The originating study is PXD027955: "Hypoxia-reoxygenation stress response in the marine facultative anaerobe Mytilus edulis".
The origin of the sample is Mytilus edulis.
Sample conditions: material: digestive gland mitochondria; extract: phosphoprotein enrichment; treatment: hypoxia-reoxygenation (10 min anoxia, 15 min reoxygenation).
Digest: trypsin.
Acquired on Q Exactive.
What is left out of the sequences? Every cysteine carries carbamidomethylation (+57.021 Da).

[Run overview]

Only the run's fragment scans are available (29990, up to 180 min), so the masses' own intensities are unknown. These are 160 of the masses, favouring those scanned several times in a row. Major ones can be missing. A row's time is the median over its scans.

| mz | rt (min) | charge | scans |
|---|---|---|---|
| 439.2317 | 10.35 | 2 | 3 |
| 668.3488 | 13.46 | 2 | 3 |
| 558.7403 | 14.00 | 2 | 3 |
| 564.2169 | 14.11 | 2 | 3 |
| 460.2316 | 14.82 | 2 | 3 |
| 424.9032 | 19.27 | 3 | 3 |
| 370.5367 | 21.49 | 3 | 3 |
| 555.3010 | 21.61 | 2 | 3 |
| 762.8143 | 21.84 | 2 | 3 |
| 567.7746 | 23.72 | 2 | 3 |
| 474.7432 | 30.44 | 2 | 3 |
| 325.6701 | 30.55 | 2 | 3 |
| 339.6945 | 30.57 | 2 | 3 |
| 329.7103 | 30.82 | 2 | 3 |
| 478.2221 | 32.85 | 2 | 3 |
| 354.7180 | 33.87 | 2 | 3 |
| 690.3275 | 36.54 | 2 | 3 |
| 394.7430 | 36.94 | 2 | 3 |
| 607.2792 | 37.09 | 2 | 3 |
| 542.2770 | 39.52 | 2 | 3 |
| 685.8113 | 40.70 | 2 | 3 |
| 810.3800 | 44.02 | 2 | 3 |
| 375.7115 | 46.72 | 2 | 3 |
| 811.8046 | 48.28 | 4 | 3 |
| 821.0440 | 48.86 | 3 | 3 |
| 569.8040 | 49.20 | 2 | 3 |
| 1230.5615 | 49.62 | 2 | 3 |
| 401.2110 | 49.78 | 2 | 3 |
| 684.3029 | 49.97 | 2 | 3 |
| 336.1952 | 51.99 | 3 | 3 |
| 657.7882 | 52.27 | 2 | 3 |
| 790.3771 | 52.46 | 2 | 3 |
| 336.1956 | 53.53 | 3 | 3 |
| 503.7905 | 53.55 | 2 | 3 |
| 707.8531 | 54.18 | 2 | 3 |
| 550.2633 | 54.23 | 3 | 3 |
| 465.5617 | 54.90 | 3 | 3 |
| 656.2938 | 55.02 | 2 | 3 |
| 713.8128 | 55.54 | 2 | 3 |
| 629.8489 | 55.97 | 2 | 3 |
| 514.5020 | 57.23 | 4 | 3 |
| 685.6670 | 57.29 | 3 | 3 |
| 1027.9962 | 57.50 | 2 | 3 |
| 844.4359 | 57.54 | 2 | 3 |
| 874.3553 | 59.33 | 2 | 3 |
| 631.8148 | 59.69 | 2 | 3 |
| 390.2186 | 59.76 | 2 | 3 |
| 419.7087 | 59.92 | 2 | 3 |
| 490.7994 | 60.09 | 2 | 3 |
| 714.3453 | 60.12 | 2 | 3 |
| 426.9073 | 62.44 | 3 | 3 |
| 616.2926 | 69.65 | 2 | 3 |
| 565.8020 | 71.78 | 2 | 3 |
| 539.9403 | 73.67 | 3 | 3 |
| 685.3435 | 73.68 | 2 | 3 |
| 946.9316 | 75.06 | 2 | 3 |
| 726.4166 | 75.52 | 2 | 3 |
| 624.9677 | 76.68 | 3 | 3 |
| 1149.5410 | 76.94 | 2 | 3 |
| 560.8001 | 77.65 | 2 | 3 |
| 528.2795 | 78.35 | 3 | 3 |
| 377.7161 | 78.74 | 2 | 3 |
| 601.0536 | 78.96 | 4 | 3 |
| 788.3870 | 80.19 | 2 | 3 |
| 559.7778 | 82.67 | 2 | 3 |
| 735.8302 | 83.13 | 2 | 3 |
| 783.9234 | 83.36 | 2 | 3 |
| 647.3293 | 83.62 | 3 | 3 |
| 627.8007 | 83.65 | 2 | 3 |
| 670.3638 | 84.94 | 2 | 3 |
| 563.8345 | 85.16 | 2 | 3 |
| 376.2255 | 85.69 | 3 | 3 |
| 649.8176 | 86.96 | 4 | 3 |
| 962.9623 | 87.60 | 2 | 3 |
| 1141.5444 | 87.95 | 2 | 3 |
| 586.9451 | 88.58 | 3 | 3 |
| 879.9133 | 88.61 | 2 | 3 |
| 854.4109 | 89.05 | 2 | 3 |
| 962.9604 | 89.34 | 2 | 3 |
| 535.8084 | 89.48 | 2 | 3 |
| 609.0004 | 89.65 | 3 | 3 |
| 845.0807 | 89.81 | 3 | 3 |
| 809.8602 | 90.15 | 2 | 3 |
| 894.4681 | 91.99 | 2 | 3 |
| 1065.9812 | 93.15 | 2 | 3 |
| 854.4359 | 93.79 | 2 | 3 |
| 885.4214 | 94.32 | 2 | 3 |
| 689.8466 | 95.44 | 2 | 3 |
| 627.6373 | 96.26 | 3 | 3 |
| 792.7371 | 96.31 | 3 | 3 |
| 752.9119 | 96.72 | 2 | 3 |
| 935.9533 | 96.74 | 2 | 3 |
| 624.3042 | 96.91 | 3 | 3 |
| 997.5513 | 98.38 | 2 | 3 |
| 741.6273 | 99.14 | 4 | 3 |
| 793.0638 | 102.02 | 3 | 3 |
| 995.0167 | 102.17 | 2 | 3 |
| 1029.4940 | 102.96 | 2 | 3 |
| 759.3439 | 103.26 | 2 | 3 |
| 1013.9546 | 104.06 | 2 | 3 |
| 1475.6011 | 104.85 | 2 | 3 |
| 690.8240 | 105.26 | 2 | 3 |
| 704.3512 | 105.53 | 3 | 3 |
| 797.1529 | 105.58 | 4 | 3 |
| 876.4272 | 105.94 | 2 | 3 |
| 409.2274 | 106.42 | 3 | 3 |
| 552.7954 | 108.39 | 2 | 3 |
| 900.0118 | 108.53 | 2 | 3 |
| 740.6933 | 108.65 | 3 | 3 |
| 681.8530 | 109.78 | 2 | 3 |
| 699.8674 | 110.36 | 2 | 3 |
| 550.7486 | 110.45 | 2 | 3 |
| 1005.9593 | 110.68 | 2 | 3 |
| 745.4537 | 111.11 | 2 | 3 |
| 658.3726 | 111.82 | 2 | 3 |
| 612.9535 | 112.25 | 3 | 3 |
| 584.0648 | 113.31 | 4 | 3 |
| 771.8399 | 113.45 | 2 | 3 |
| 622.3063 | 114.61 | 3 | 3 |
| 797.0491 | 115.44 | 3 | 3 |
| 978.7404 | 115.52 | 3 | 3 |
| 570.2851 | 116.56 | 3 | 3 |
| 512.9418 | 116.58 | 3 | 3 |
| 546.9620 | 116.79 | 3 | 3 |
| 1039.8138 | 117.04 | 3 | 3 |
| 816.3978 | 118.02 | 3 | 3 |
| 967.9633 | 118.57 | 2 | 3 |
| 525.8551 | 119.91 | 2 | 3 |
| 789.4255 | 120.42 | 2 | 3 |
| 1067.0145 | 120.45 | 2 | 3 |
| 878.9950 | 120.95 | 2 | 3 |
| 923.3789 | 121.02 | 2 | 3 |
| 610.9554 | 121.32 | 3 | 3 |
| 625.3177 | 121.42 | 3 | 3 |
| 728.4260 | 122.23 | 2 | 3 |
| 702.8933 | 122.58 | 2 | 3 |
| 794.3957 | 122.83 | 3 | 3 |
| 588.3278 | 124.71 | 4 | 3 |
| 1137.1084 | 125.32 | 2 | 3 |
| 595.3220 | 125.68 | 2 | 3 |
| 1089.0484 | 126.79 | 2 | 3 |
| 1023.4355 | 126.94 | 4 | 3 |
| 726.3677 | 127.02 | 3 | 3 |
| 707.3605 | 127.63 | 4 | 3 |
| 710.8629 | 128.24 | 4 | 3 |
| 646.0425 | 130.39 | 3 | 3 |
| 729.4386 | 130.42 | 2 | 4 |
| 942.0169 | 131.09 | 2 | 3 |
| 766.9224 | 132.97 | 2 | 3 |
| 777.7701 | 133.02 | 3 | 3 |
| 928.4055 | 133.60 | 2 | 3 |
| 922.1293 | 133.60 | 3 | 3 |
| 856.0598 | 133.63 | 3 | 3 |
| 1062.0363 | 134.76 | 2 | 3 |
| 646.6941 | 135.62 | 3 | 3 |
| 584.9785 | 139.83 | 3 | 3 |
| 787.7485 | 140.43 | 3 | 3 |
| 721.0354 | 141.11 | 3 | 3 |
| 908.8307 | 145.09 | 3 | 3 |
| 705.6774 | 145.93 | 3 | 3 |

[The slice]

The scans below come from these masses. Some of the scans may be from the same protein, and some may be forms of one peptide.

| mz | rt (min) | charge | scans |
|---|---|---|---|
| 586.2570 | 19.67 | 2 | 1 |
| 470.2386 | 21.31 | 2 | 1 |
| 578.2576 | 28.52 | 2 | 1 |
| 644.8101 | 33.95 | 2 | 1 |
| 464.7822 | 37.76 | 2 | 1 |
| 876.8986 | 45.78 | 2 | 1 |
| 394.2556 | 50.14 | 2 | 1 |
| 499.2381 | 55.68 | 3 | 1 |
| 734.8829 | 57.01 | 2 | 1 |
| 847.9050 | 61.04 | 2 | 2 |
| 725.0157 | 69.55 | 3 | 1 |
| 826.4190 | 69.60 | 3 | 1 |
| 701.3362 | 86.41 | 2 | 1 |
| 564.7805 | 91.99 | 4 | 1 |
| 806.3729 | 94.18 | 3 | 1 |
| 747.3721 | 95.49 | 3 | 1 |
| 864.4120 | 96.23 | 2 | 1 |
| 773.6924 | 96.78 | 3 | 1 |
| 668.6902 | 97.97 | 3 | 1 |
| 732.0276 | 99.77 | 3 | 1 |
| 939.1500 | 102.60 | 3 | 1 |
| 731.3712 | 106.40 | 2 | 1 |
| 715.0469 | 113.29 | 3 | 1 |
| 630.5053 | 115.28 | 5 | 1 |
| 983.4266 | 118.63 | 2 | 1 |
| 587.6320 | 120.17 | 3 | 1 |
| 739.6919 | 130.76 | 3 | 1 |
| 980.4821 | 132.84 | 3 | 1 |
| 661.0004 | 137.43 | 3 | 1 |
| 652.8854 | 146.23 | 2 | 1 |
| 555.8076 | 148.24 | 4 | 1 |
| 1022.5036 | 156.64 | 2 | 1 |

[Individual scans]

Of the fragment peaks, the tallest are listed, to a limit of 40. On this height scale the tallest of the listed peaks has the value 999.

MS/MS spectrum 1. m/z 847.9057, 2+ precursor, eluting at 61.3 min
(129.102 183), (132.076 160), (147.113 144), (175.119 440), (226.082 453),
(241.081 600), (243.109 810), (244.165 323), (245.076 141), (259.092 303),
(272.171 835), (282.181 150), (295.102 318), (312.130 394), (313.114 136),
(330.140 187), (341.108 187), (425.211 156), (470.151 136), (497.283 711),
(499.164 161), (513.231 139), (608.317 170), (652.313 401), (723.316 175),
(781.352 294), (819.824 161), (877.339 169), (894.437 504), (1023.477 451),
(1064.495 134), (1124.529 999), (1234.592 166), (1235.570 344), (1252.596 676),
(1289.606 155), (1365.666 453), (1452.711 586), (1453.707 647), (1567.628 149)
Best hit: NQSLQTEIENHEPR
Chance of being right: 0.99
From: Spectrin beta chain (MEDL_33066, A0A8S3SLQ4)
Fragment matches:
175.119  y1
226.082  b2-NH3
243.109  b2
272.171  y2
312.130  b3-H2O
313.114  b3-NH3
330.140  b3
425.211  b4-H2O
652.313  y5
781.352  y6
894.437  y7
1023.477  y8
1124.529  y9
1234.592  y10-H2O
1235.570  y10-NH3
1252.596  y10
1365.666  y11
1452.711  y12
1453.707  y12 iso1

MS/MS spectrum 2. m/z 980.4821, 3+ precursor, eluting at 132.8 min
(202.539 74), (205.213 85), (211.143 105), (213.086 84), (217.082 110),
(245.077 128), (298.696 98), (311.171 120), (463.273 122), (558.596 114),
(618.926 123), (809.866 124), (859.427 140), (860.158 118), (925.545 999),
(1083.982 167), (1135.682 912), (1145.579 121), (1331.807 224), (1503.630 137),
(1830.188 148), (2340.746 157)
Best hit: TM(ox)LEDLGVDEDDEEPVPLPNVNAGILK isolated at M+1
Chance of being right: 0.60
Competing matches: something unlisted, 0.40
From: SKP1 (MEDL_28612, A0A8S3S9C3), if the peptide is right
Fragment matches:
211.143  internal-PL
217.082  internal-ED-CO
245.077  internal-ED
311.171  internal-PNV
463.273  y9^2
925.545  y9
1135.682  y11
1331.807  y13

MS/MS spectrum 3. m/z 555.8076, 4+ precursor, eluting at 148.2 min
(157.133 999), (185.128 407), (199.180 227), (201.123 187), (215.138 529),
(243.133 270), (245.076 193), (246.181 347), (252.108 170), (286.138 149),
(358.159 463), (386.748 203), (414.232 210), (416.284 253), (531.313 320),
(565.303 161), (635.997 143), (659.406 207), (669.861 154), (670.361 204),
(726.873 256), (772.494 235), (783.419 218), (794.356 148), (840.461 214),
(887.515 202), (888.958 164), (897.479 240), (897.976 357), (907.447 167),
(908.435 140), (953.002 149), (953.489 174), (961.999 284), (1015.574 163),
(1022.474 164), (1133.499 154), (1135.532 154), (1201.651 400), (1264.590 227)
Best hit: ALIEDLLNHWQDLKDAVVK
Chance of being right: 0.99
From: Spectrin beta chain (MEDL_33066, A0A8S3SLQ4)
Fragment matches:
157.133  a2
185.128  b2
215.138  internal-IE-CO
243.133  internal-IE
245.076  internal-ED
246.181  y2
252.108  internal-NH
286.138  internal-DAV
358.159  internal-IED
386.748  y7^2
414.232  internal-KDAV
416.284  y4
531.313  y5
659.406  y6
669.861  y11^2
670.361  y11^2 iso1
726.873  y12^2
772.494  y7
783.419  y13^2
887.515  y8
888.958  y15-NH3^2
897.479  y15^2
897.976  y15^2 iso1
953.002  y16-H2O^2
953.489  y16-NH3^2
961.999  y16^2
1015.574  y9
1201.651  y10

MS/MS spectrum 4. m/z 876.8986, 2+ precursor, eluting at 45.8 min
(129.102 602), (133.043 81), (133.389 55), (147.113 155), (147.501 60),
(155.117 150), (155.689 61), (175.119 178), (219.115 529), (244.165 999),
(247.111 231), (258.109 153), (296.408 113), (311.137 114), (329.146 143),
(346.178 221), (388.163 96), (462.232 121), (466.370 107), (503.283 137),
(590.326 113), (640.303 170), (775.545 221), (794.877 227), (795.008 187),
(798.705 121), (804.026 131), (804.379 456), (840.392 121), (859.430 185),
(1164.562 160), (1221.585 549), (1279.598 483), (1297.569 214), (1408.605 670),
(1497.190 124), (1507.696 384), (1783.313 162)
Best hit: EQAFDKNDPYANDPK isolated at M+1
Chance of being right: 0.85
Competing matches: something unlisted, 0.15
From: Sulfite oxidase (MEDL_32307, A0A8S3SE39)
Fragment matches:
129.102  y1-H2O
147.113  y1
244.165  y2
258.109  b2
311.137  b3-H2O
329.146  b3
462.232  internal-AFDK
804.379  y7

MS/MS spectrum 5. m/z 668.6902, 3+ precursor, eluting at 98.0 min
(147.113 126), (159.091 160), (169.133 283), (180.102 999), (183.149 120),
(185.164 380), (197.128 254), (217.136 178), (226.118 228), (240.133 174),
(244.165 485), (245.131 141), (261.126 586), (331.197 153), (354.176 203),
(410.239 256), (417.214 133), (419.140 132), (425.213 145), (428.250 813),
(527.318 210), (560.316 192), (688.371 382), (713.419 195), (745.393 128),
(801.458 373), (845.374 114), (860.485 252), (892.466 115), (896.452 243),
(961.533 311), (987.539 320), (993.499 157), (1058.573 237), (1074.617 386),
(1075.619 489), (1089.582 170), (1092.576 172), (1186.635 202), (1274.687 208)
Best hit: LVSSEDVGKDEASVQSLLK
Chance of being right: 0.60
Competing matches: something unlisted, 0.40
From: Spectrin beta chain (MEDL_33066, A0A8S3SLQ4), if the peptide is right
Fragment matches:
147.113  y1
185.164  a2
896.452  y17^2
1089.582  y10
1274.687  y12
Probable co-eluting peptide: IM(ox)LTFSVVPSPK [z=2] - y2 244.165, b2 261.126, y3 331.197, y4 428.250, y5 527.318, y7 713.419, y8 860.485, y9 961.533, y10 1074.617

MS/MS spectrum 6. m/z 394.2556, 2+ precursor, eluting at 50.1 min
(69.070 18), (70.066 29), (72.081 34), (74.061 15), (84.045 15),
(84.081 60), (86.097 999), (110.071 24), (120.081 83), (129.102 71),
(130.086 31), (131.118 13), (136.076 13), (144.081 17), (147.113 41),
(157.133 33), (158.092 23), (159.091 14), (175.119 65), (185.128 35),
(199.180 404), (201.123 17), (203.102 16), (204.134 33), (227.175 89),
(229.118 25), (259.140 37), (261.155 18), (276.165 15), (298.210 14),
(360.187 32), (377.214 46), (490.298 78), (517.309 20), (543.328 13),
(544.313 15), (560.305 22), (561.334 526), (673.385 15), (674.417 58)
Best hit: LIALTTR
Chance of being right: 0.98
From: Spectrin beta chain (MEDL_33066, A0A8S3SLQ4)
Fragment matches:
74.061  immonium T
86.097  immonium L/I
157.133  internal-IA-CO
158.092  y1-NH3
175.119  y1
185.128  internal-IA
199.180  a2
203.102  internal-TT
227.175  b2
259.140  y2-NH3
276.165  y2
298.210  b3
360.187  y3-NH3
377.214  y3
490.298  y4
543.328  y5-H2O
544.313  y5-NH3
561.334  y5
674.417  y6

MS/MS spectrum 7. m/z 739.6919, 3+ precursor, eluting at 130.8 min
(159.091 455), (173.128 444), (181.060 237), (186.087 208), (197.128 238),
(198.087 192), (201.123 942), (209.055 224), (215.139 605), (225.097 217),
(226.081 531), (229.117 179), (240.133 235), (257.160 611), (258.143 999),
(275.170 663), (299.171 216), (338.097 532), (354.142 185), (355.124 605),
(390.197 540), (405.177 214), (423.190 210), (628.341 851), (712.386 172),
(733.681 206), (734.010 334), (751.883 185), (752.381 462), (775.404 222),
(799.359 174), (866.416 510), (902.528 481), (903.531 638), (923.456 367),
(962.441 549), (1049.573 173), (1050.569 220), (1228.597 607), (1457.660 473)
Best hit: QNELNDSWNELRDLVDQK isolated at M+1
Chance of being right: 0.60
Competing matches: something unlisted, 0.40
From: Spectrin beta chain (MEDL_33066, A0A8S3SLQ4), if the peptide is right
Fragment matches:
159.091  immonium W
225.097  b2-H2O
226.081  b2-NH3
257.160  y2-H2O
258.143  y2-NH3
275.170  y2
354.142  b3-H2O
355.124  b3-NH3
390.197  y3
733.681  precursor-NH3^3
734.010  precursor-NH3^3 iso1
751.883  y12^2
752.381  y12^2 iso1
799.359  b13-NH3^2
866.416  y14^2
962.441  b16-H2O^2

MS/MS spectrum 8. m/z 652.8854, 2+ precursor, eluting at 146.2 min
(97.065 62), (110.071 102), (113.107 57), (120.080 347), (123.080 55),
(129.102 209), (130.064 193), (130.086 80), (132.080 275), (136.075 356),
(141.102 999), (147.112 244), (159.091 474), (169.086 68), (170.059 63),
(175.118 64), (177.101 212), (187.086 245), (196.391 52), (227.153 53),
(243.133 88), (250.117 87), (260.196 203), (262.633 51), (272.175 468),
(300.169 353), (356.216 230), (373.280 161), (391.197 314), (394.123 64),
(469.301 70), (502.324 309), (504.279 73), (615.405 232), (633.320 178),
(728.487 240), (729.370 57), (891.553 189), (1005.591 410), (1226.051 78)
Best hit: LWNYLIELLK
Chance of being right: 0.99
From: Spectrin beta chain (MEDL_33066, A0A8S3SLQ4)
Fragment matches:
129.102  y1-H2O
130.086  y1-NH3
136.075  immonium Y
147.112  y1
159.091  immonium W
243.133  internal-IE
260.196  y2
272.175  a2
300.169  b2
356.216  internal-LIE
373.280  y3
391.197  internal-NYL
469.301  internal-LIEL
502.324  y4
504.279  internal-NYLI
615.405  y5
728.487  y6
891.553  y7
1005.591  y8

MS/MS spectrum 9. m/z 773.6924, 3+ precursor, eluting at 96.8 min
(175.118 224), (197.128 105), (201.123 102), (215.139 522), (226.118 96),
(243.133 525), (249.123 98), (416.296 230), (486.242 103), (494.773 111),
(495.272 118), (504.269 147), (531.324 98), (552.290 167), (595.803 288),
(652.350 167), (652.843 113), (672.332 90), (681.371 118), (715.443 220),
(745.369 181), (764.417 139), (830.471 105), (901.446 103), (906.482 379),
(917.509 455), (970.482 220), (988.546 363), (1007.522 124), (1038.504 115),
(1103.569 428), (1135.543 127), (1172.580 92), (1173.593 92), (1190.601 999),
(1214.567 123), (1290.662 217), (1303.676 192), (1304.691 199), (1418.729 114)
Best hit: EFGDKITEGQEDPQYM(ox)FLR
Chance of being right: 0.60
Competing matches: something unlisted, 0.40
From: Spectrin beta chain (MEDL_33066, A0A8S3SLQ4), if the peptide is right
Fragment matches:
175.118  y1
249.123  a2
672.332  b6-H2O
681.371  y5-CH4SO
745.369  y5
906.482  y7-CH4SO
970.482  y7
1214.567  y9

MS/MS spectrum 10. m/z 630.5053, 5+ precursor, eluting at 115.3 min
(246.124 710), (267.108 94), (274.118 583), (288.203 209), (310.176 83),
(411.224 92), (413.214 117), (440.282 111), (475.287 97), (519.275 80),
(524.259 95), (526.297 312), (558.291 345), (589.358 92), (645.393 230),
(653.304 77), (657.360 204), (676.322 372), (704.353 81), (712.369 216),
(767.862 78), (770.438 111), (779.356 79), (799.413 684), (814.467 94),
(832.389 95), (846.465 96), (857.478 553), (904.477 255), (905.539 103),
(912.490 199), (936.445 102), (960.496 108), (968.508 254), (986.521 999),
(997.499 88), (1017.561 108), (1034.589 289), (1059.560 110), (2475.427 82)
Best hit: EDINLAHGLQNFHIECNETISWIHEK isolated at M+1
Chance of being right: 0.55
Competing matches: something unlisted, 0.45
From: Spectrin beta chain (MEDL_33066, A0A8S3SLQ4), if the peptide is right
Fragment matches:
413.214  y3
526.297  y4
712.369  y5
799.413  y6
832.389  b8-H2O
912.490  y7

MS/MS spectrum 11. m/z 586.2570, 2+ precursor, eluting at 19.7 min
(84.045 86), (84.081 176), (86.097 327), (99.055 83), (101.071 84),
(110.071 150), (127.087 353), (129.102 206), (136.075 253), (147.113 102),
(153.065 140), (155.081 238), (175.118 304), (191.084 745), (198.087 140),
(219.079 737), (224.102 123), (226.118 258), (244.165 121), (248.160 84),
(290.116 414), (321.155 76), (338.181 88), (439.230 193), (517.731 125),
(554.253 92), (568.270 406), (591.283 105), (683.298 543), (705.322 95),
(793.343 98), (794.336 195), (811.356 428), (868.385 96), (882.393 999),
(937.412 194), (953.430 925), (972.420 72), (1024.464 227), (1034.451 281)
Best hit: M(ox)AAAQDETYR
Chance of being right: 0.99
From: Spectrin beta chain (MEDL_33066, A0A8S3SLQ4)
Fragment matches:
84.045  immonium E-H2O
101.071  immonium Q
136.075  immonium Y
155.081  b2-CH4SO
175.118  y1
191.084  a2
219.079  b2
226.118  b3-CH4SO
290.116  b3
321.155  y2-NH3
338.181  y2
439.230  y3
554.253  precursor-CH4SO^2
568.270  y4
683.298  y5
793.343  y6-H2O
794.336  y6-NH3
811.356  y6
882.393  y7
953.430  y8
1024.464  y9

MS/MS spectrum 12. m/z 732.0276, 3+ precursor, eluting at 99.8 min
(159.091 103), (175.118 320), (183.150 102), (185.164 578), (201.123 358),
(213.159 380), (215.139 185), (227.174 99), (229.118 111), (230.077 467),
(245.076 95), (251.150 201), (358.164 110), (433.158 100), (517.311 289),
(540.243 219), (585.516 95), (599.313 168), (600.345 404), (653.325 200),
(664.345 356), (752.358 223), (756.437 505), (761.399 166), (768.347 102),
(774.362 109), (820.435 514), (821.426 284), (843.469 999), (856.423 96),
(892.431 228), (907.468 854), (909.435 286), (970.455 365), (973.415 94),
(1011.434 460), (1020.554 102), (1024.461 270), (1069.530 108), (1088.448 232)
Best hit: VIESTDELGNDLSGVM(ox)TLQR isolated at M+1
Chance of being right: 0.85
Competing matches: VIESTDELGN(deam)DLSGVM(ox)TLQR, 0.05
From: Spectrin beta chain (MEDL_33066, A0A8S3SLQ4)
Fragment matches (first sequence):
175.118  y1
185.164  a2
213.159  b2
358.164  internal-DEL
433.158  internal-ESTD
517.311  y4
600.345  y5-CH4SO
664.345  y5
756.437  y7-CH4SO
774.362  b7
820.435  y7
843.469  y8-CH4SO
907.468  y8
1020.554  y9

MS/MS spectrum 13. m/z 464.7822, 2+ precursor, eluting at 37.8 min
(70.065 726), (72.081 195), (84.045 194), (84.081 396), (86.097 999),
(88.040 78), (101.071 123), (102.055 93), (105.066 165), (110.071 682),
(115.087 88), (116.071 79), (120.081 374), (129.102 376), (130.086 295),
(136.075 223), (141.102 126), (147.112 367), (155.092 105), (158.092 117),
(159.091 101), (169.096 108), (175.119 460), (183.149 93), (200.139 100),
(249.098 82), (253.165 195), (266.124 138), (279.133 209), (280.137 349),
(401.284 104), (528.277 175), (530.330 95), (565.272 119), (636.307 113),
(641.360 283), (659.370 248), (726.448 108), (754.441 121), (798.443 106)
Best hit: LREELLR
Chance of being right: 0.50
Competing matches: LREELIR, 0.50
From: Spectrin beta chain (MEDL_33066, A0A8S3SLQ4)
Fragment matches (first sequence):
84.045  immonium E-H2O
86.097  immonium L/I
102.055  immonium E
158.092  y1-NH3
175.119  y1
253.165  b2-NH3
401.284  y3
528.277  b4
530.330  y4
641.360  b5
659.370  y5
726.448  a6
754.441  b6
798.443  y6-NH3

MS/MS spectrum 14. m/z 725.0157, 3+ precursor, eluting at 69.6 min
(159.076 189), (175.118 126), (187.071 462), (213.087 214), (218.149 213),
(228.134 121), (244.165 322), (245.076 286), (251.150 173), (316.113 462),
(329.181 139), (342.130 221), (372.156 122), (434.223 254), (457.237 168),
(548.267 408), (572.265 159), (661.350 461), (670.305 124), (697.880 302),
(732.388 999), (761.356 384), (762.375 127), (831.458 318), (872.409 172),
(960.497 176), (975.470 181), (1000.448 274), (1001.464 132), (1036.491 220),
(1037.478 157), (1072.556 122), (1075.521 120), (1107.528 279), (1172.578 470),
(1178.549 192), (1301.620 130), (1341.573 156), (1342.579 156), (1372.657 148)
Best hit: ADELDGAKAEPDEVALNSEAK isolated at M+1
Chance of being right: 0.99
From: Spectrin beta chain (MEDL_33066, A0A8S3SLQ4)
Fragment matches:
159.076  a2
187.071  b2
213.087  internal-PD
218.149  y2
228.134  internal-LN
245.076  internal-DE
316.113  b3
329.181  y3-H2O
342.130  internal-EPD
434.223  y4
548.267  y5
661.350  y6
732.388  y7
831.458  y8
960.497  y9
1000.448  b10
1075.521  y10
1172.578  y11
1301.620  y12
1341.573  b13
1342.579  b13 iso1
1372.657  y13

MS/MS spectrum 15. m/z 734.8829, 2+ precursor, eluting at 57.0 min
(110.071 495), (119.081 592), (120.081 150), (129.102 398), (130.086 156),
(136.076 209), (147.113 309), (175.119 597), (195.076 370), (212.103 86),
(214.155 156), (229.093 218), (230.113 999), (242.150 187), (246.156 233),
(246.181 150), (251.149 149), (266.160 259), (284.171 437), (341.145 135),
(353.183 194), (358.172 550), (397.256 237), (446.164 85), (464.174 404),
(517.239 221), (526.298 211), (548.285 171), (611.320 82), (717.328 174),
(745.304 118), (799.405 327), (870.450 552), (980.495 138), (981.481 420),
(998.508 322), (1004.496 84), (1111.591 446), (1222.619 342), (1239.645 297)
Best hit: TQQLQASWELHK
Chance of being right: 0.99
From: Spectrin beta chain (MEDL_33066, A0A8S3SLQ4)
Fragment matches:
110.071  immonium H
129.102  y1-H2O
130.086  y1-NH3
147.113  y1
212.103  b2-H2O
214.155  internal-QL-CO
230.113  b2
242.150  internal-QL
251.149  internal-LH
266.160  y2-H2O
284.171  y2
341.145  b3-NH3
358.172  b3
397.256  y3
526.298  y4
611.320  y10-H2O^2
799.405  y6
870.450  y7
980.495  y8-H2O
981.481  y8-NH3
998.508  y8
1111.591  y9
1222.619  y10-NH3
1239.645  y10

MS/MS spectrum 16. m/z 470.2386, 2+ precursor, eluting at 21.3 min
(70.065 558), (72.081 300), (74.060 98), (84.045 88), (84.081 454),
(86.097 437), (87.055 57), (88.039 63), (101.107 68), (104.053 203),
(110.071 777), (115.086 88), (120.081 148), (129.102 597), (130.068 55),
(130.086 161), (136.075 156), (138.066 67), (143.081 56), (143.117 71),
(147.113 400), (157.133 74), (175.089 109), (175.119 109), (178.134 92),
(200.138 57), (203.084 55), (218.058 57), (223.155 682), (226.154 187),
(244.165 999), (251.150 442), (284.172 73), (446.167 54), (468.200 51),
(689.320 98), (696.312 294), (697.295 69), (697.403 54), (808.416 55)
Best hit: HIGCIDPK
Chance of being right: 0.99
From: Protein-serine/threonine kinase (MEDL_25261, A0A8S3RWW1)
Fragment matches:
70.065  immonium P
84.081  immonium K-NH3
86.097  immonium L/I
88.039  immonium D
101.107  immonium K
110.071  immonium H
129.102  y1-H2O
130.086  y1-NH3
147.113  y1
218.058  internal-GC
223.155  a2
226.154  y2-H2O
244.165  y2
251.150  b2
446.167  internal-GCID
468.200  b4
696.312  b6

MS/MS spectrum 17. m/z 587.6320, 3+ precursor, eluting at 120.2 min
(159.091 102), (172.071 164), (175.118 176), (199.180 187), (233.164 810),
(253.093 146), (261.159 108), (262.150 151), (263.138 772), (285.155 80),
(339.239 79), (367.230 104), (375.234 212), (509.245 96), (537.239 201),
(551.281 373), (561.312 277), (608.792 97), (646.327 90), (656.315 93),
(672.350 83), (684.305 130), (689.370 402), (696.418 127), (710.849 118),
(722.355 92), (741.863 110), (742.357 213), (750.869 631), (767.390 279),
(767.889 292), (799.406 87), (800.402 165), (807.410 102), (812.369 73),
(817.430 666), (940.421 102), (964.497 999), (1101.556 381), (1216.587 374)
Best hit: FLGNLDHFQQWLSR
Chance of being right: 0.99
From: Spectrin beta chain (MEDL_33066, A0A8S3SLQ4)
Fragment matches:
159.091  immonium W
172.071  internal-GN
175.118  y1
233.164  a2
253.093  internal-DH
261.159  b2
262.150  y2
285.155  internal-LGN
375.234  y3
551.281  y8^2
561.312  y4
608.792  y9^2
672.350  y5-NH3
689.370  y5
722.355  y11^2
741.863  b12-NH3^2
742.357  y12-NH3^2
750.869  y12^2
800.402  y6-NH3
807.410  y13^2
817.430  y6
964.497  y7
1101.556  y8
1216.587  y9

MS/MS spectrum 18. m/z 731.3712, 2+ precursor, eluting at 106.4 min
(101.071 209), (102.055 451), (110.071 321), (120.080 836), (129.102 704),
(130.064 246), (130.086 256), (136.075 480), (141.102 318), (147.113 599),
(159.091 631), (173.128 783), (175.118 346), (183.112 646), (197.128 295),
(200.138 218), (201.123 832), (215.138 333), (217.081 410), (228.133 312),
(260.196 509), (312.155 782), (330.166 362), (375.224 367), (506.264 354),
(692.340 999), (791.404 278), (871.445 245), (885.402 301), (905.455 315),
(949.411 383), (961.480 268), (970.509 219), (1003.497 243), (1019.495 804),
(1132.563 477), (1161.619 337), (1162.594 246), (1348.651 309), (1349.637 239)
Best hit: ISEINNVWMDLK
Chance of being right: 0.99
From: Spectrin beta chain (MEDL_33066, A0A8S3SLQ4)
Fragment matches:
102.055  immonium E
129.102  y1-H2O
130.086  y1-NH3
147.113  y1
159.091  immonium W
173.128  a2
183.112  b2-H2O
200.138  internal-IN-CO
201.123  b2
217.081  internal-SE
228.133  internal-IN
260.196  y2
312.155  b3-H2O
330.166  b3
375.224  y3
506.264  y4
692.340  y5
791.404  y6
905.455  y7
1019.495  y8
1348.651  y11

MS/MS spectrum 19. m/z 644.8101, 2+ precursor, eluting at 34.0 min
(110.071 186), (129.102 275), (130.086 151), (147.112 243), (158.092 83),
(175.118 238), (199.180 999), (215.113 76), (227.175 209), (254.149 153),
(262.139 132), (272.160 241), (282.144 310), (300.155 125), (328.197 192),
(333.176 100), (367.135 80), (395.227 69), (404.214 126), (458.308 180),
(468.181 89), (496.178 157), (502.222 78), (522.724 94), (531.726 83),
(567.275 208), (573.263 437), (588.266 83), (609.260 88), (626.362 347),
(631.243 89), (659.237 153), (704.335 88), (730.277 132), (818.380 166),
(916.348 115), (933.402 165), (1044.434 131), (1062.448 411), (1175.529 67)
Best hit: LIEDNHYAADK
Chance of being right: 0.99
From: Spectrin beta chain (MEDL_33066, A0A8S3SLQ4)
Fragment matches:
110.071  immonium H
129.102  y1-H2O
130.086  y1-NH3
147.112  y1
199.180  a2
227.175  b2
262.139  y2
333.176  y3
367.135  internal-DNH
404.214  y4
496.178  internal-EDNH
522.724  y9-H2O^2
531.726  y9^2
567.275  y5
588.266  y10^2
704.335  y6
818.380  y7
933.402  y8
1044.434  y9-H2O
1062.448  y9
1175.529  y10

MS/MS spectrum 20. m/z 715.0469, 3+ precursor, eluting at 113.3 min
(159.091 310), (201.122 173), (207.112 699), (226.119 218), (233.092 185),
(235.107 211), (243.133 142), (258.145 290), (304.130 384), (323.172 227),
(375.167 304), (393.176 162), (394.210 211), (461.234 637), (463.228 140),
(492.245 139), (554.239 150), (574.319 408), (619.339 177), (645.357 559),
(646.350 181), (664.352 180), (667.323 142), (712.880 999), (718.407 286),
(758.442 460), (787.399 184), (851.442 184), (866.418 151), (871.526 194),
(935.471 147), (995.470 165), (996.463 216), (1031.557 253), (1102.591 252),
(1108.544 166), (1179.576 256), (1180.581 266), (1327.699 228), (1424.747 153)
Best hit: SFSAVINPPQACILAIGGAEK
Chance of being right: 0.99
From: DLAT (MEDL_46660, A0A8S3TYU9)
Fragment matches:
207.112  a2
226.119  internal-PQ
235.107  b2
258.145  y2-H2O
304.130  b3-H2O
323.172  internal-PPQ
375.167  b4-H2O
393.176  b4
394.210  internal-PPQA
461.234  y5
492.245  b5
554.239  internal-PPQAC
574.319  y6
645.357  y7
664.352  y13^2
667.323  internal-PPQACI
712.880  y14^2
758.442  y8
871.526  y9
1031.557  y10
1102.591  y11
1327.699  y13
1424.747  y14

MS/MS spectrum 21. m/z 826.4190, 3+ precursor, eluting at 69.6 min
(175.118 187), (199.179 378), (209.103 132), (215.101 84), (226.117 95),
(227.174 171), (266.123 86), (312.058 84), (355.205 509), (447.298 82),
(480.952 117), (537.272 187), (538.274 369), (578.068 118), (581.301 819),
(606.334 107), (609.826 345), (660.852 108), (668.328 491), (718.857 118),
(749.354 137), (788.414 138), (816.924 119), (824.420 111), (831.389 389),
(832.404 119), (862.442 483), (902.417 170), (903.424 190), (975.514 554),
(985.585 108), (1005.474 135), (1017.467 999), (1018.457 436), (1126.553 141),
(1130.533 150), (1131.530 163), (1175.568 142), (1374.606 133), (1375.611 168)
Best hit: LLNQHQQLKDEIDAYSPEHAK
Chance of being right: 0.99
From: Spectrin beta chain (MEDL_33066, A0A8S3SLQ4)
Fragment matches:
199.179  a2
209.103  internal-HA
227.174  b2
266.123  internal-QH
355.205  y3
581.301  y5
606.334  b5
609.826  b10^2
668.328  y6
788.414  b13^2
831.389  y7
862.442  b7
902.417  y8
903.424  y8 iso1
975.514  b8
1017.467  y9
1130.533  y10
1131.530  y10 iso1
1374.606  y12
1375.611  y12 iso1

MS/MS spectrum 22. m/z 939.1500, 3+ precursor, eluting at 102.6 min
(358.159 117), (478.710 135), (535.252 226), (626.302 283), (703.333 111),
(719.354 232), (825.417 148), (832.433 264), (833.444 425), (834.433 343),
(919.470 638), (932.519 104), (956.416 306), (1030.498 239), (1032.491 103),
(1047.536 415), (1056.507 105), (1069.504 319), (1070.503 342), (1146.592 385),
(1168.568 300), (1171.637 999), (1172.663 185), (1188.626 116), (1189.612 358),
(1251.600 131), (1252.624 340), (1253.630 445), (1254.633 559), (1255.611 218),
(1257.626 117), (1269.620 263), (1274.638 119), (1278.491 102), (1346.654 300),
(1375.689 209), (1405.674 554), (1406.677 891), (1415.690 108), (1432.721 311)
Best hit: KHANFENDLVTLGTQVQSIQEESVK isolated at M+1
Chance of being right: 0.99
From: Spectrin beta chain (MEDL_33066, A0A8S3SLQ4)
Fragment matches:
478.710  b8^2
535.252  b9^2
626.302  b11-H2O^2
719.354  y6
832.433  y7
833.444  y7 iso1
919.470  y8
956.416  b8
1030.498  y9-NH3
1047.536  y9
1069.504  b9
1070.503  b9 iso1
1146.592  y10
1168.568  b10
1251.600  b11-H2O
1257.626  y11-NH3
1269.620  b11
1274.638  y11
1375.689  y12
1415.690  y13-NH3
1432.721  y13

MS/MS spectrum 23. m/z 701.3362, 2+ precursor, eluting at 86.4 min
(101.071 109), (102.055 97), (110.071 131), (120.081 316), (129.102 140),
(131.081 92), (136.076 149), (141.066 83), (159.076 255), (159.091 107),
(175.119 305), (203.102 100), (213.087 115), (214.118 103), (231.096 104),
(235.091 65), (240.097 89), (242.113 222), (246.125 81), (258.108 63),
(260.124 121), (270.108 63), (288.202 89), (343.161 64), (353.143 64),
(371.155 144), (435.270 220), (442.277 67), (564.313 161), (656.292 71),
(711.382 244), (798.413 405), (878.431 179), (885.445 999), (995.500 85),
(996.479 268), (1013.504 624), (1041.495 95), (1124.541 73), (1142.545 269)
Best hit: TGTEQSSFEFLR
Chance of being right: 0.99
From: Protein-serine/threonine kinase (MEDL_25261, A0A8S3RWW1)
Fragment matches:
101.071  immonium Q
102.055  immonium E
120.081  immonium F
131.081  a2
141.066  b2-H2O
159.076  b2
175.119  y1
203.102  internal-TE-CO
213.087  internal-TE-H2O
231.096  internal-TE
240.097  internal-EQ-H2O
242.113  b3-H2O
258.108  internal-EQ
260.124  b3
288.202  y2
371.155  b4-H2O
435.270  y3
564.313  y4
711.382  y5
798.413  y6
885.445  y7
995.500  y8-H2O
996.479  y8-NH3
1013.504  y8
1124.541  y9-H2O
1142.545  y9

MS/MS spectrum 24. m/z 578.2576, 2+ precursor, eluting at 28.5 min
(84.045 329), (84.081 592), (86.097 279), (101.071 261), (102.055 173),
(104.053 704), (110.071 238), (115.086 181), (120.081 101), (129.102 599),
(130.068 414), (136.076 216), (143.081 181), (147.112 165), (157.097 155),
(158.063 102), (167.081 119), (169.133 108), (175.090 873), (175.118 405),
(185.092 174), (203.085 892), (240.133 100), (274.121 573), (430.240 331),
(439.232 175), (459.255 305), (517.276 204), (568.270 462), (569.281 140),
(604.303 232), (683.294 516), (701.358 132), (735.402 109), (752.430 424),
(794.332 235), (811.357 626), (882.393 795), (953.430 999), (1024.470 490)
Against scan 11, the neutral mass is about 16.00 Da lighter. Recurring here: that scan's y1, y3, y4, y5, y6, y7, y8 and y9. Moved by the same mass: that scan's b2 to 203.085, b3 to 274.121.
Best hit: MAAAQDETYR
Chance of being right: 0.99
From: Spectrin beta chain (MEDL_33066, A0A8S3SLQ4)
Fragment matches:
84.045  immonium E-H2O
101.071  immonium Q
102.055  immonium E
104.053  immonium M
115.086  internal-AA-CO
136.076  immonium Y
143.081  internal-AA
175.090  a2
175.118  y1
203.085  b2
274.121  b3
439.232  y3
568.270  y4
683.294  y5
794.332  y6-NH3
811.357  y6
882.393  y7
953.430  y8
1024.470  y9

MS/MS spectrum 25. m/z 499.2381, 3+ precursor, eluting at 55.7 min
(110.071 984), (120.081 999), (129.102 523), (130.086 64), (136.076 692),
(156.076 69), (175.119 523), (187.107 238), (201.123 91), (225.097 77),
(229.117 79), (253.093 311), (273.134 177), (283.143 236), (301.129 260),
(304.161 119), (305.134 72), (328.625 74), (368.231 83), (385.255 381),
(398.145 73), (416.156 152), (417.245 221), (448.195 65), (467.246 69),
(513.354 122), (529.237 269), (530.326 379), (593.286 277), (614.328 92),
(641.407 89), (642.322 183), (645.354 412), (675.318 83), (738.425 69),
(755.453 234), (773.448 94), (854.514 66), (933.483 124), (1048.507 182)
Best hit: FYHDCKDLLER
Chance of being right: 0.99
From: Spectrin beta chain (MEDL_33066, A0A8S3SLQ4)
Fragment matches:
110.071  immonium H
120.081  immonium F
136.076  immonium Y
175.119  y1
201.123  internal-DL-CO
225.097  internal-HD-CO
229.117  internal-DL
253.093  internal-HD
273.134  internal-YH-CO
283.143  a2
301.129  internal-YH
304.161  y2
416.156  internal-YHD
417.245  y3
448.195  b3
467.246  y7^2
530.326  y4
593.286  y9^2
645.354  y5
773.448  y6
933.483  y7
1048.507  y8

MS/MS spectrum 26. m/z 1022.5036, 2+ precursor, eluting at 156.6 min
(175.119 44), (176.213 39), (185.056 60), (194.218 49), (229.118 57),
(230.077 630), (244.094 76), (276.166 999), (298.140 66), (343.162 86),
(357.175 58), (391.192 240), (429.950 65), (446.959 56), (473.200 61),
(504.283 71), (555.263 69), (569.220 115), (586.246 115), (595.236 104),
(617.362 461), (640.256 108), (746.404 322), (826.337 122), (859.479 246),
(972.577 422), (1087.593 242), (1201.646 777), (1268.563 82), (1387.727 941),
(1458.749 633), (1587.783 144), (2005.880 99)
Best hit: DNLNEAWNDLLELIDTR
Chance of being right: 0.99
From: Spectrin beta chain (MEDL_33066, A0A8S3SLQ4)
Fragment matches:
175.119  y1
229.118  internal-DL
230.077  b2
244.094  internal-NE
276.166  y2
343.162  b3
357.175  internal-LNE
391.192  y3
504.283  y4
569.220  b5-NH3
586.246  b5
617.362  y5
640.256  b6-NH3
746.404  y6
826.337  b7-NH3
859.479  y7
972.577  y8
1087.593  y9
1201.646  y10
1387.727  y11
1458.749  y12
1587.783  y13

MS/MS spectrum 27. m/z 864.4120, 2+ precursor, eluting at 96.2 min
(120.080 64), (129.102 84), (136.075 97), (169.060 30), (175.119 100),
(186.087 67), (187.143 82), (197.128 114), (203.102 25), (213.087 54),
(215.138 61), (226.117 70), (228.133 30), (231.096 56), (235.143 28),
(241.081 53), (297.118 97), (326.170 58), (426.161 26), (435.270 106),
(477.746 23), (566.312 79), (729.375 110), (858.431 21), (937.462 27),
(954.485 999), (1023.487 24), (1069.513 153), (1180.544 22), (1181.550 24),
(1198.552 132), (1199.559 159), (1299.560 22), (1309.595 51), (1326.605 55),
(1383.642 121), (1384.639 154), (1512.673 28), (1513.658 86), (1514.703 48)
Best hit: ITEGQEDPQYMFLR isolated at M+1
Chance of being right: 0.99
From: Spectrin beta chain (MEDL_33066, A0A8S3SLQ4)
Fragment matches:
120.080  immonium F
136.075  immonium Y
175.119  y1
186.087  internal-GQ
187.143  a2
197.128  b2-H2O
203.102  internal-TE-CO
213.087  internal-DP
215.138  b2
226.117  internal-PQ
231.096  internal-TE
326.170  b3-H2O
435.270  y3
477.746  y7^2
566.312  y4
729.375  y5
937.462  y7-NH3
954.485  y7
1069.513  y8
1180.544  y9-H2O
1181.550  y9-H2O iso1
1198.552  y9
1199.559  y9 iso1
1309.595  y10-NH3
1326.605  y10
1383.642  y11
1384.639  y11 iso1
1512.673  y12

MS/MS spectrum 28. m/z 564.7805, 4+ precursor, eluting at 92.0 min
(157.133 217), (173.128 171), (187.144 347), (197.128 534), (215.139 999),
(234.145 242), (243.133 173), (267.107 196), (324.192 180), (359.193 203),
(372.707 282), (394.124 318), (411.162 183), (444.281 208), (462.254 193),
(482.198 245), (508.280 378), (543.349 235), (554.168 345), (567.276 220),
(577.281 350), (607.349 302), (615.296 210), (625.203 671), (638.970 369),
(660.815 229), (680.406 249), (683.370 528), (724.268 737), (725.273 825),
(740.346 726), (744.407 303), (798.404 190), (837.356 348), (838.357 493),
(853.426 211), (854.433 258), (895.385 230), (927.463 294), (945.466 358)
Best hit: EIVAGSHELGQDFEHVTM(ox)LK
Chance of being right: 0.90
From: Spectrin beta chain (MEDL_33066, A0A8S3SLQ4)
Fragment matches:
215.139  a2
243.133  b2
324.192  b3-H2O
372.707  y6^2
411.162  internal-GSHE
444.281  y4-CH4SO
508.280  y4
543.349  y5-CH4SO
567.276  y14^3
607.349  y5
615.296  y16^3
638.970  y17^3
660.815  y11^2
680.406  y6-CH4SO
744.407  y6
Probable co-eluting peptide: DNGMHAVIIYDDLSK [z=3] - y2 234.145, y4 462.254, y5 577.281, y6 740.346, y7 853.426

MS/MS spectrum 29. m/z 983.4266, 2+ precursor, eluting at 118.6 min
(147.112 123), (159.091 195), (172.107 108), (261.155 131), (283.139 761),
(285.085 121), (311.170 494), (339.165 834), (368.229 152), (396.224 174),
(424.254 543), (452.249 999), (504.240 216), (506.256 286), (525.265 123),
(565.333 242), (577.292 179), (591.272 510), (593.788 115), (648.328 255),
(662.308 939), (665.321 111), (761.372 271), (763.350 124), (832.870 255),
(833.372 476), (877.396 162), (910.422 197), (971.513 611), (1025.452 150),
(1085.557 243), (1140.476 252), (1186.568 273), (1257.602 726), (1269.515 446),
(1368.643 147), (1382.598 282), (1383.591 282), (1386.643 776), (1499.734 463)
Best hit: WDPGQIEDDFDAASNSAK
Chance of being right: 0.99
From: Spectrin beta chain (MEDL_33066, A0A8S3SLQ4)
Fragment matches:
147.112  y1
159.091  immonium W
506.256  y5
577.292  y6
648.328  y7
763.350  y8
832.870  y16^2
833.372  y16^2 iso1
910.422  y9
1025.452  y10
1140.476  y11
1269.515  y12
1382.598  y13
1383.591  y13 iso1

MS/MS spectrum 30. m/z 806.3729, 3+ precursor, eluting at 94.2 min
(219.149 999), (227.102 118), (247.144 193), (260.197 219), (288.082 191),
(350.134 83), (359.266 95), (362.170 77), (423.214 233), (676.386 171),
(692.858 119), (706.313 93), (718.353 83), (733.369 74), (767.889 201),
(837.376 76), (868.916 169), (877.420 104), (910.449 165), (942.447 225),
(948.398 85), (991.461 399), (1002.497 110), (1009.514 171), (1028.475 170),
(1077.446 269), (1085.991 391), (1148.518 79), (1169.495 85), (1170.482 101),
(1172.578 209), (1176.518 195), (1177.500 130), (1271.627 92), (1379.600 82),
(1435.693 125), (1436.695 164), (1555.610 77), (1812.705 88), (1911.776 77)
Best hit: FVDGDFSDVGGYRPCEQEVIK
Chance of being right: 0.90
From: Spectrin beta chain (MEDL_33066, A0A8S3SLQ4)
Fragment matches:
219.149  a2
247.144  b2
260.197  y2
288.082  internal-DGD
350.134  internal-DFS
359.266  y3
362.170  b3
718.353  y12^2
767.889  y13^2
868.916  y15^2
942.447  y16^2
991.461  y17-NH3^2
1002.497  y8
1028.475  y18^2
1085.991  y19^2
1435.693  y12
1436.695  y12 iso1
1911.776  b17-H2O

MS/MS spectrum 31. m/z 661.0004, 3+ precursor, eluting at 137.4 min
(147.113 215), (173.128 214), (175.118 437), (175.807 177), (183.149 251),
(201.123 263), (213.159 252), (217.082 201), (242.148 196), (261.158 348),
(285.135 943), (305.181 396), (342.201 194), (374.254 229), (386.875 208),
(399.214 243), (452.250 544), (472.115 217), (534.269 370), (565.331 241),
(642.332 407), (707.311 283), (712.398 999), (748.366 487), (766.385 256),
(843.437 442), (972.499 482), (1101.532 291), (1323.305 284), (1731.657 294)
Best hit: FHPSPLSLEEMFLFGTK isolated at M+1
Chance of being right: 0.99
From: Protein-serine/threonine kinase (MEDL_25261, A0A8S3RWW1)
Fragment matches:
147.113  y1
173.128  internal-LS-CO
201.123  internal-LS
261.158  internal-FL
285.135  b2
305.181  y3
452.250  y4
565.331  y5
642.332  y11-H2O^2
712.398  y6
748.366  b7-H2O
766.385  b7
843.437  y7
972.499  y8
1101.532  y9

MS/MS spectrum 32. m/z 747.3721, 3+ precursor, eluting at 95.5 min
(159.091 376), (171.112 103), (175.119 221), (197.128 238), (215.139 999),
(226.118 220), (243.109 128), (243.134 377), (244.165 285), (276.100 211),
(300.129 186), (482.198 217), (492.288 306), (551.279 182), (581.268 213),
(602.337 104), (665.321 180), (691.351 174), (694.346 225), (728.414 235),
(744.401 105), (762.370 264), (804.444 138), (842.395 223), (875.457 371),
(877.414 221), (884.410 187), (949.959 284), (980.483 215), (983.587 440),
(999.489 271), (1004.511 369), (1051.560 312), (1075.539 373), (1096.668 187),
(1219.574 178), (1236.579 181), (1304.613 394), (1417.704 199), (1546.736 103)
Compared with scan 28, the neutral mass is about 16.00 Da lighter. Shared peaks include that scan's b2. Shifted by that mass: that scan's y4 to 492.288, y6 to 728.414.
Best hit: EIVAGSHELGQDFEHVTMLK
Chance of being right: 0.90
From: Spectrin beta chain (MEDL_33066, A0A8S3SLQ4)
Fragment matches:
171.112  internal-VA
215.139  a2
243.134  b2
492.288  y4
551.279  y9-H2O^2
694.346  b7
728.414  y6
842.395  y14^2
877.414  y15-NH3^2
949.959  y17^2
999.489  y18^2
1004.511  y8
1219.574  b12-NH3
1236.579  b12
1304.613  y11
1417.704  y12
1546.736  y13

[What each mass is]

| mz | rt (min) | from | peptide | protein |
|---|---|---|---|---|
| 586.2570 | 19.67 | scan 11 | M(ox)AAAQDETYR | Spectrin beta chain (A0A8S3SLQ4) |
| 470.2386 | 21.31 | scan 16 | HIGCIDPK | Protein-serine/threonine kinase (A0A8S3RWW1) |
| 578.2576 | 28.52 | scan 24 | MAAAQDETYR | Spectrin beta chain (A0A8S3SLQ4) |
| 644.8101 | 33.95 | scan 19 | LIEDNHYAADK | Spectrin beta chain (A0A8S3SLQ4) |
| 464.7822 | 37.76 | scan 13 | LREELLR (I or L uncertain) | Spectrin beta chain (A0A8S3SLQ4) |
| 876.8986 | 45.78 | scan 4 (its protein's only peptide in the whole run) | EQAFDKNDPYANDPK isolated at M+1 | Sulfite oxidase (A0A8S3SE39) (rests on one peptide) |
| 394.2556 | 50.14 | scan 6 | LIALTTR | Spectrin beta chain (A0A8S3SLQ4) |
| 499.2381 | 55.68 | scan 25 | FYHDCKDLLER | Spectrin beta chain (A0A8S3SLQ4) |
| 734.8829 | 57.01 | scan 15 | TQQLQASWELHK | Spectrin beta chain (A0A8S3SLQ4) |
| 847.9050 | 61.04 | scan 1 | NQSLQTEIENHEPR | Spectrin beta chain (A0A8S3SLQ4) |
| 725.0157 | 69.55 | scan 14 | ADELDGAKAEPDEVALNSEAK isolated at M+1 | Spectrin beta chain (A0A8S3SLQ4) |
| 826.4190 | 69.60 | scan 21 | LLNQHQQLKDEIDAYSPEHAK | Spectrin beta chain (A0A8S3SLQ4) |
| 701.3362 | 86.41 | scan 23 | TGTEQSSFEFLR | Protein-serine/threonine kinase (A0A8S3RWW1) |
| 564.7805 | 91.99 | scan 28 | EIVAGSHELGQDFEHVTM(ox)LK | Spectrin beta chain (A0A8S3SLQ4) |
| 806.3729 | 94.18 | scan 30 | FVDGDFSDVGGYRPCEQEVIK | Spectrin beta chain (A0A8S3SLQ4) |
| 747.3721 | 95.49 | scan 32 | EIVAGSHELGQDFEHVTMLK | Spectrin beta chain (A0A8S3SLQ4) |
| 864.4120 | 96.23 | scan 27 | ITEGQEDPQYMFLR isolated at M+1 | Spectrin beta chain (A0A8S3SLQ4) |
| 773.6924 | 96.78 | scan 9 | EFGDKITEGQEDPQYM(ox)FLR (uncertain) | Spectrin beta chain (A0A8S3SLQ4), if the peptide is right |
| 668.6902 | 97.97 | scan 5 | LVSSEDVGKDEASVQSLLK (uncertain) | Spectrin beta chain (A0A8S3SLQ4), if the peptide is right |
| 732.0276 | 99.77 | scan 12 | VIESTDELGNDLSGVM(ox)TLQR isolated at M+1 | Spectrin beta chain (A0A8S3SLQ4) |
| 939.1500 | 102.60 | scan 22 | KHANFENDLVTLGTQVQSIQEESVK isolated at M+1 | Spectrin beta chain (A0A8S3SLQ4) |
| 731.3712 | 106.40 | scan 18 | ISEINNVWMDLK | Spectrin beta chain (A0A8S3SLQ4) |
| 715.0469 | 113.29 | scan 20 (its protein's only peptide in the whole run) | SFSAVINPPQACILAIGGAEK | DLAT (A0A8S3TYU9) (rests on one peptide) |
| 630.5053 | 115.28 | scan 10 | EDINLAHGLQNFHIECNETISWIHEK isolated at M+1 (uncertain) | Spectrin beta chain (A0A8S3SLQ4), if the peptide is right |
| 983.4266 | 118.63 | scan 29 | WDPGQIEDDFDAASNSAK | Spectrin beta chain (A0A8S3SLQ4) |
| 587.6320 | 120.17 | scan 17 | FLGNLDHFQQWLSR | Spectrin beta chain (A0A8S3SLQ4) |
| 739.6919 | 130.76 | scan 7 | QNELNDSWNELRDLVDQK isolated at M+1 (uncertain) | Spectrin beta chain (A0A8S3SLQ4), if the peptide is right |
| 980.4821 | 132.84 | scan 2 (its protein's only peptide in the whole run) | TM(ox)LEDLGVDEDDEEPVPLPNVNAGILK isolated at M+1 (uncertain) | SKP1 (A0A8S3S9C3), if the peptide is right (rests on one peptide) |
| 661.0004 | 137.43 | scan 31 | FHPSPLSLEEMFLFGTK isolated at M+1 | Protein-serine/threonine kinase (A0A8S3RWW1) |
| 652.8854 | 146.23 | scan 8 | LWNYLIELLK | Spectrin beta chain (A0A8S3SLQ4) |
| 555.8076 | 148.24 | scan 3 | ALIEDLLNHWQDLKDAVVK | Spectrin beta chain (A0A8S3SLQ4) |
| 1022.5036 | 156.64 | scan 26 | DNLNEAWNDLLELIDTR | Spectrin beta chain (A0A8S3SLQ4) |

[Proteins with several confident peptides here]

- Scans 1, 3, 6, 8, 11, 12, 13, 14, 15, 17, 18, 19, 21, 22, 24, 25, 26, 27, 28, 29, 30 and 32: 20 peptides of Spectrin beta chain (MEDL_33066, A0A8S3SLQ4). These scans cover residues 15-32, 358-364, 457-466, 542-562, 887-906, 947-958, 977-990, 1010-1030, 1038-1051, 1145-1155, 1205-1214, 1438-1451, 1475-1493, 1628-1647, 1691-1730, 1755-1779, 1902-1908 and 2058-2078 of its 2323 residues. Scans 5, 7, 9 and 10 may belong here too.
- Scans 16, 23 and 31: 3 peptides of Protein-serine/threonine kinase (MEDL_25261, A0A8S3RWW1). These scans cover residues 21-49 and 179-186 of its 408 residues.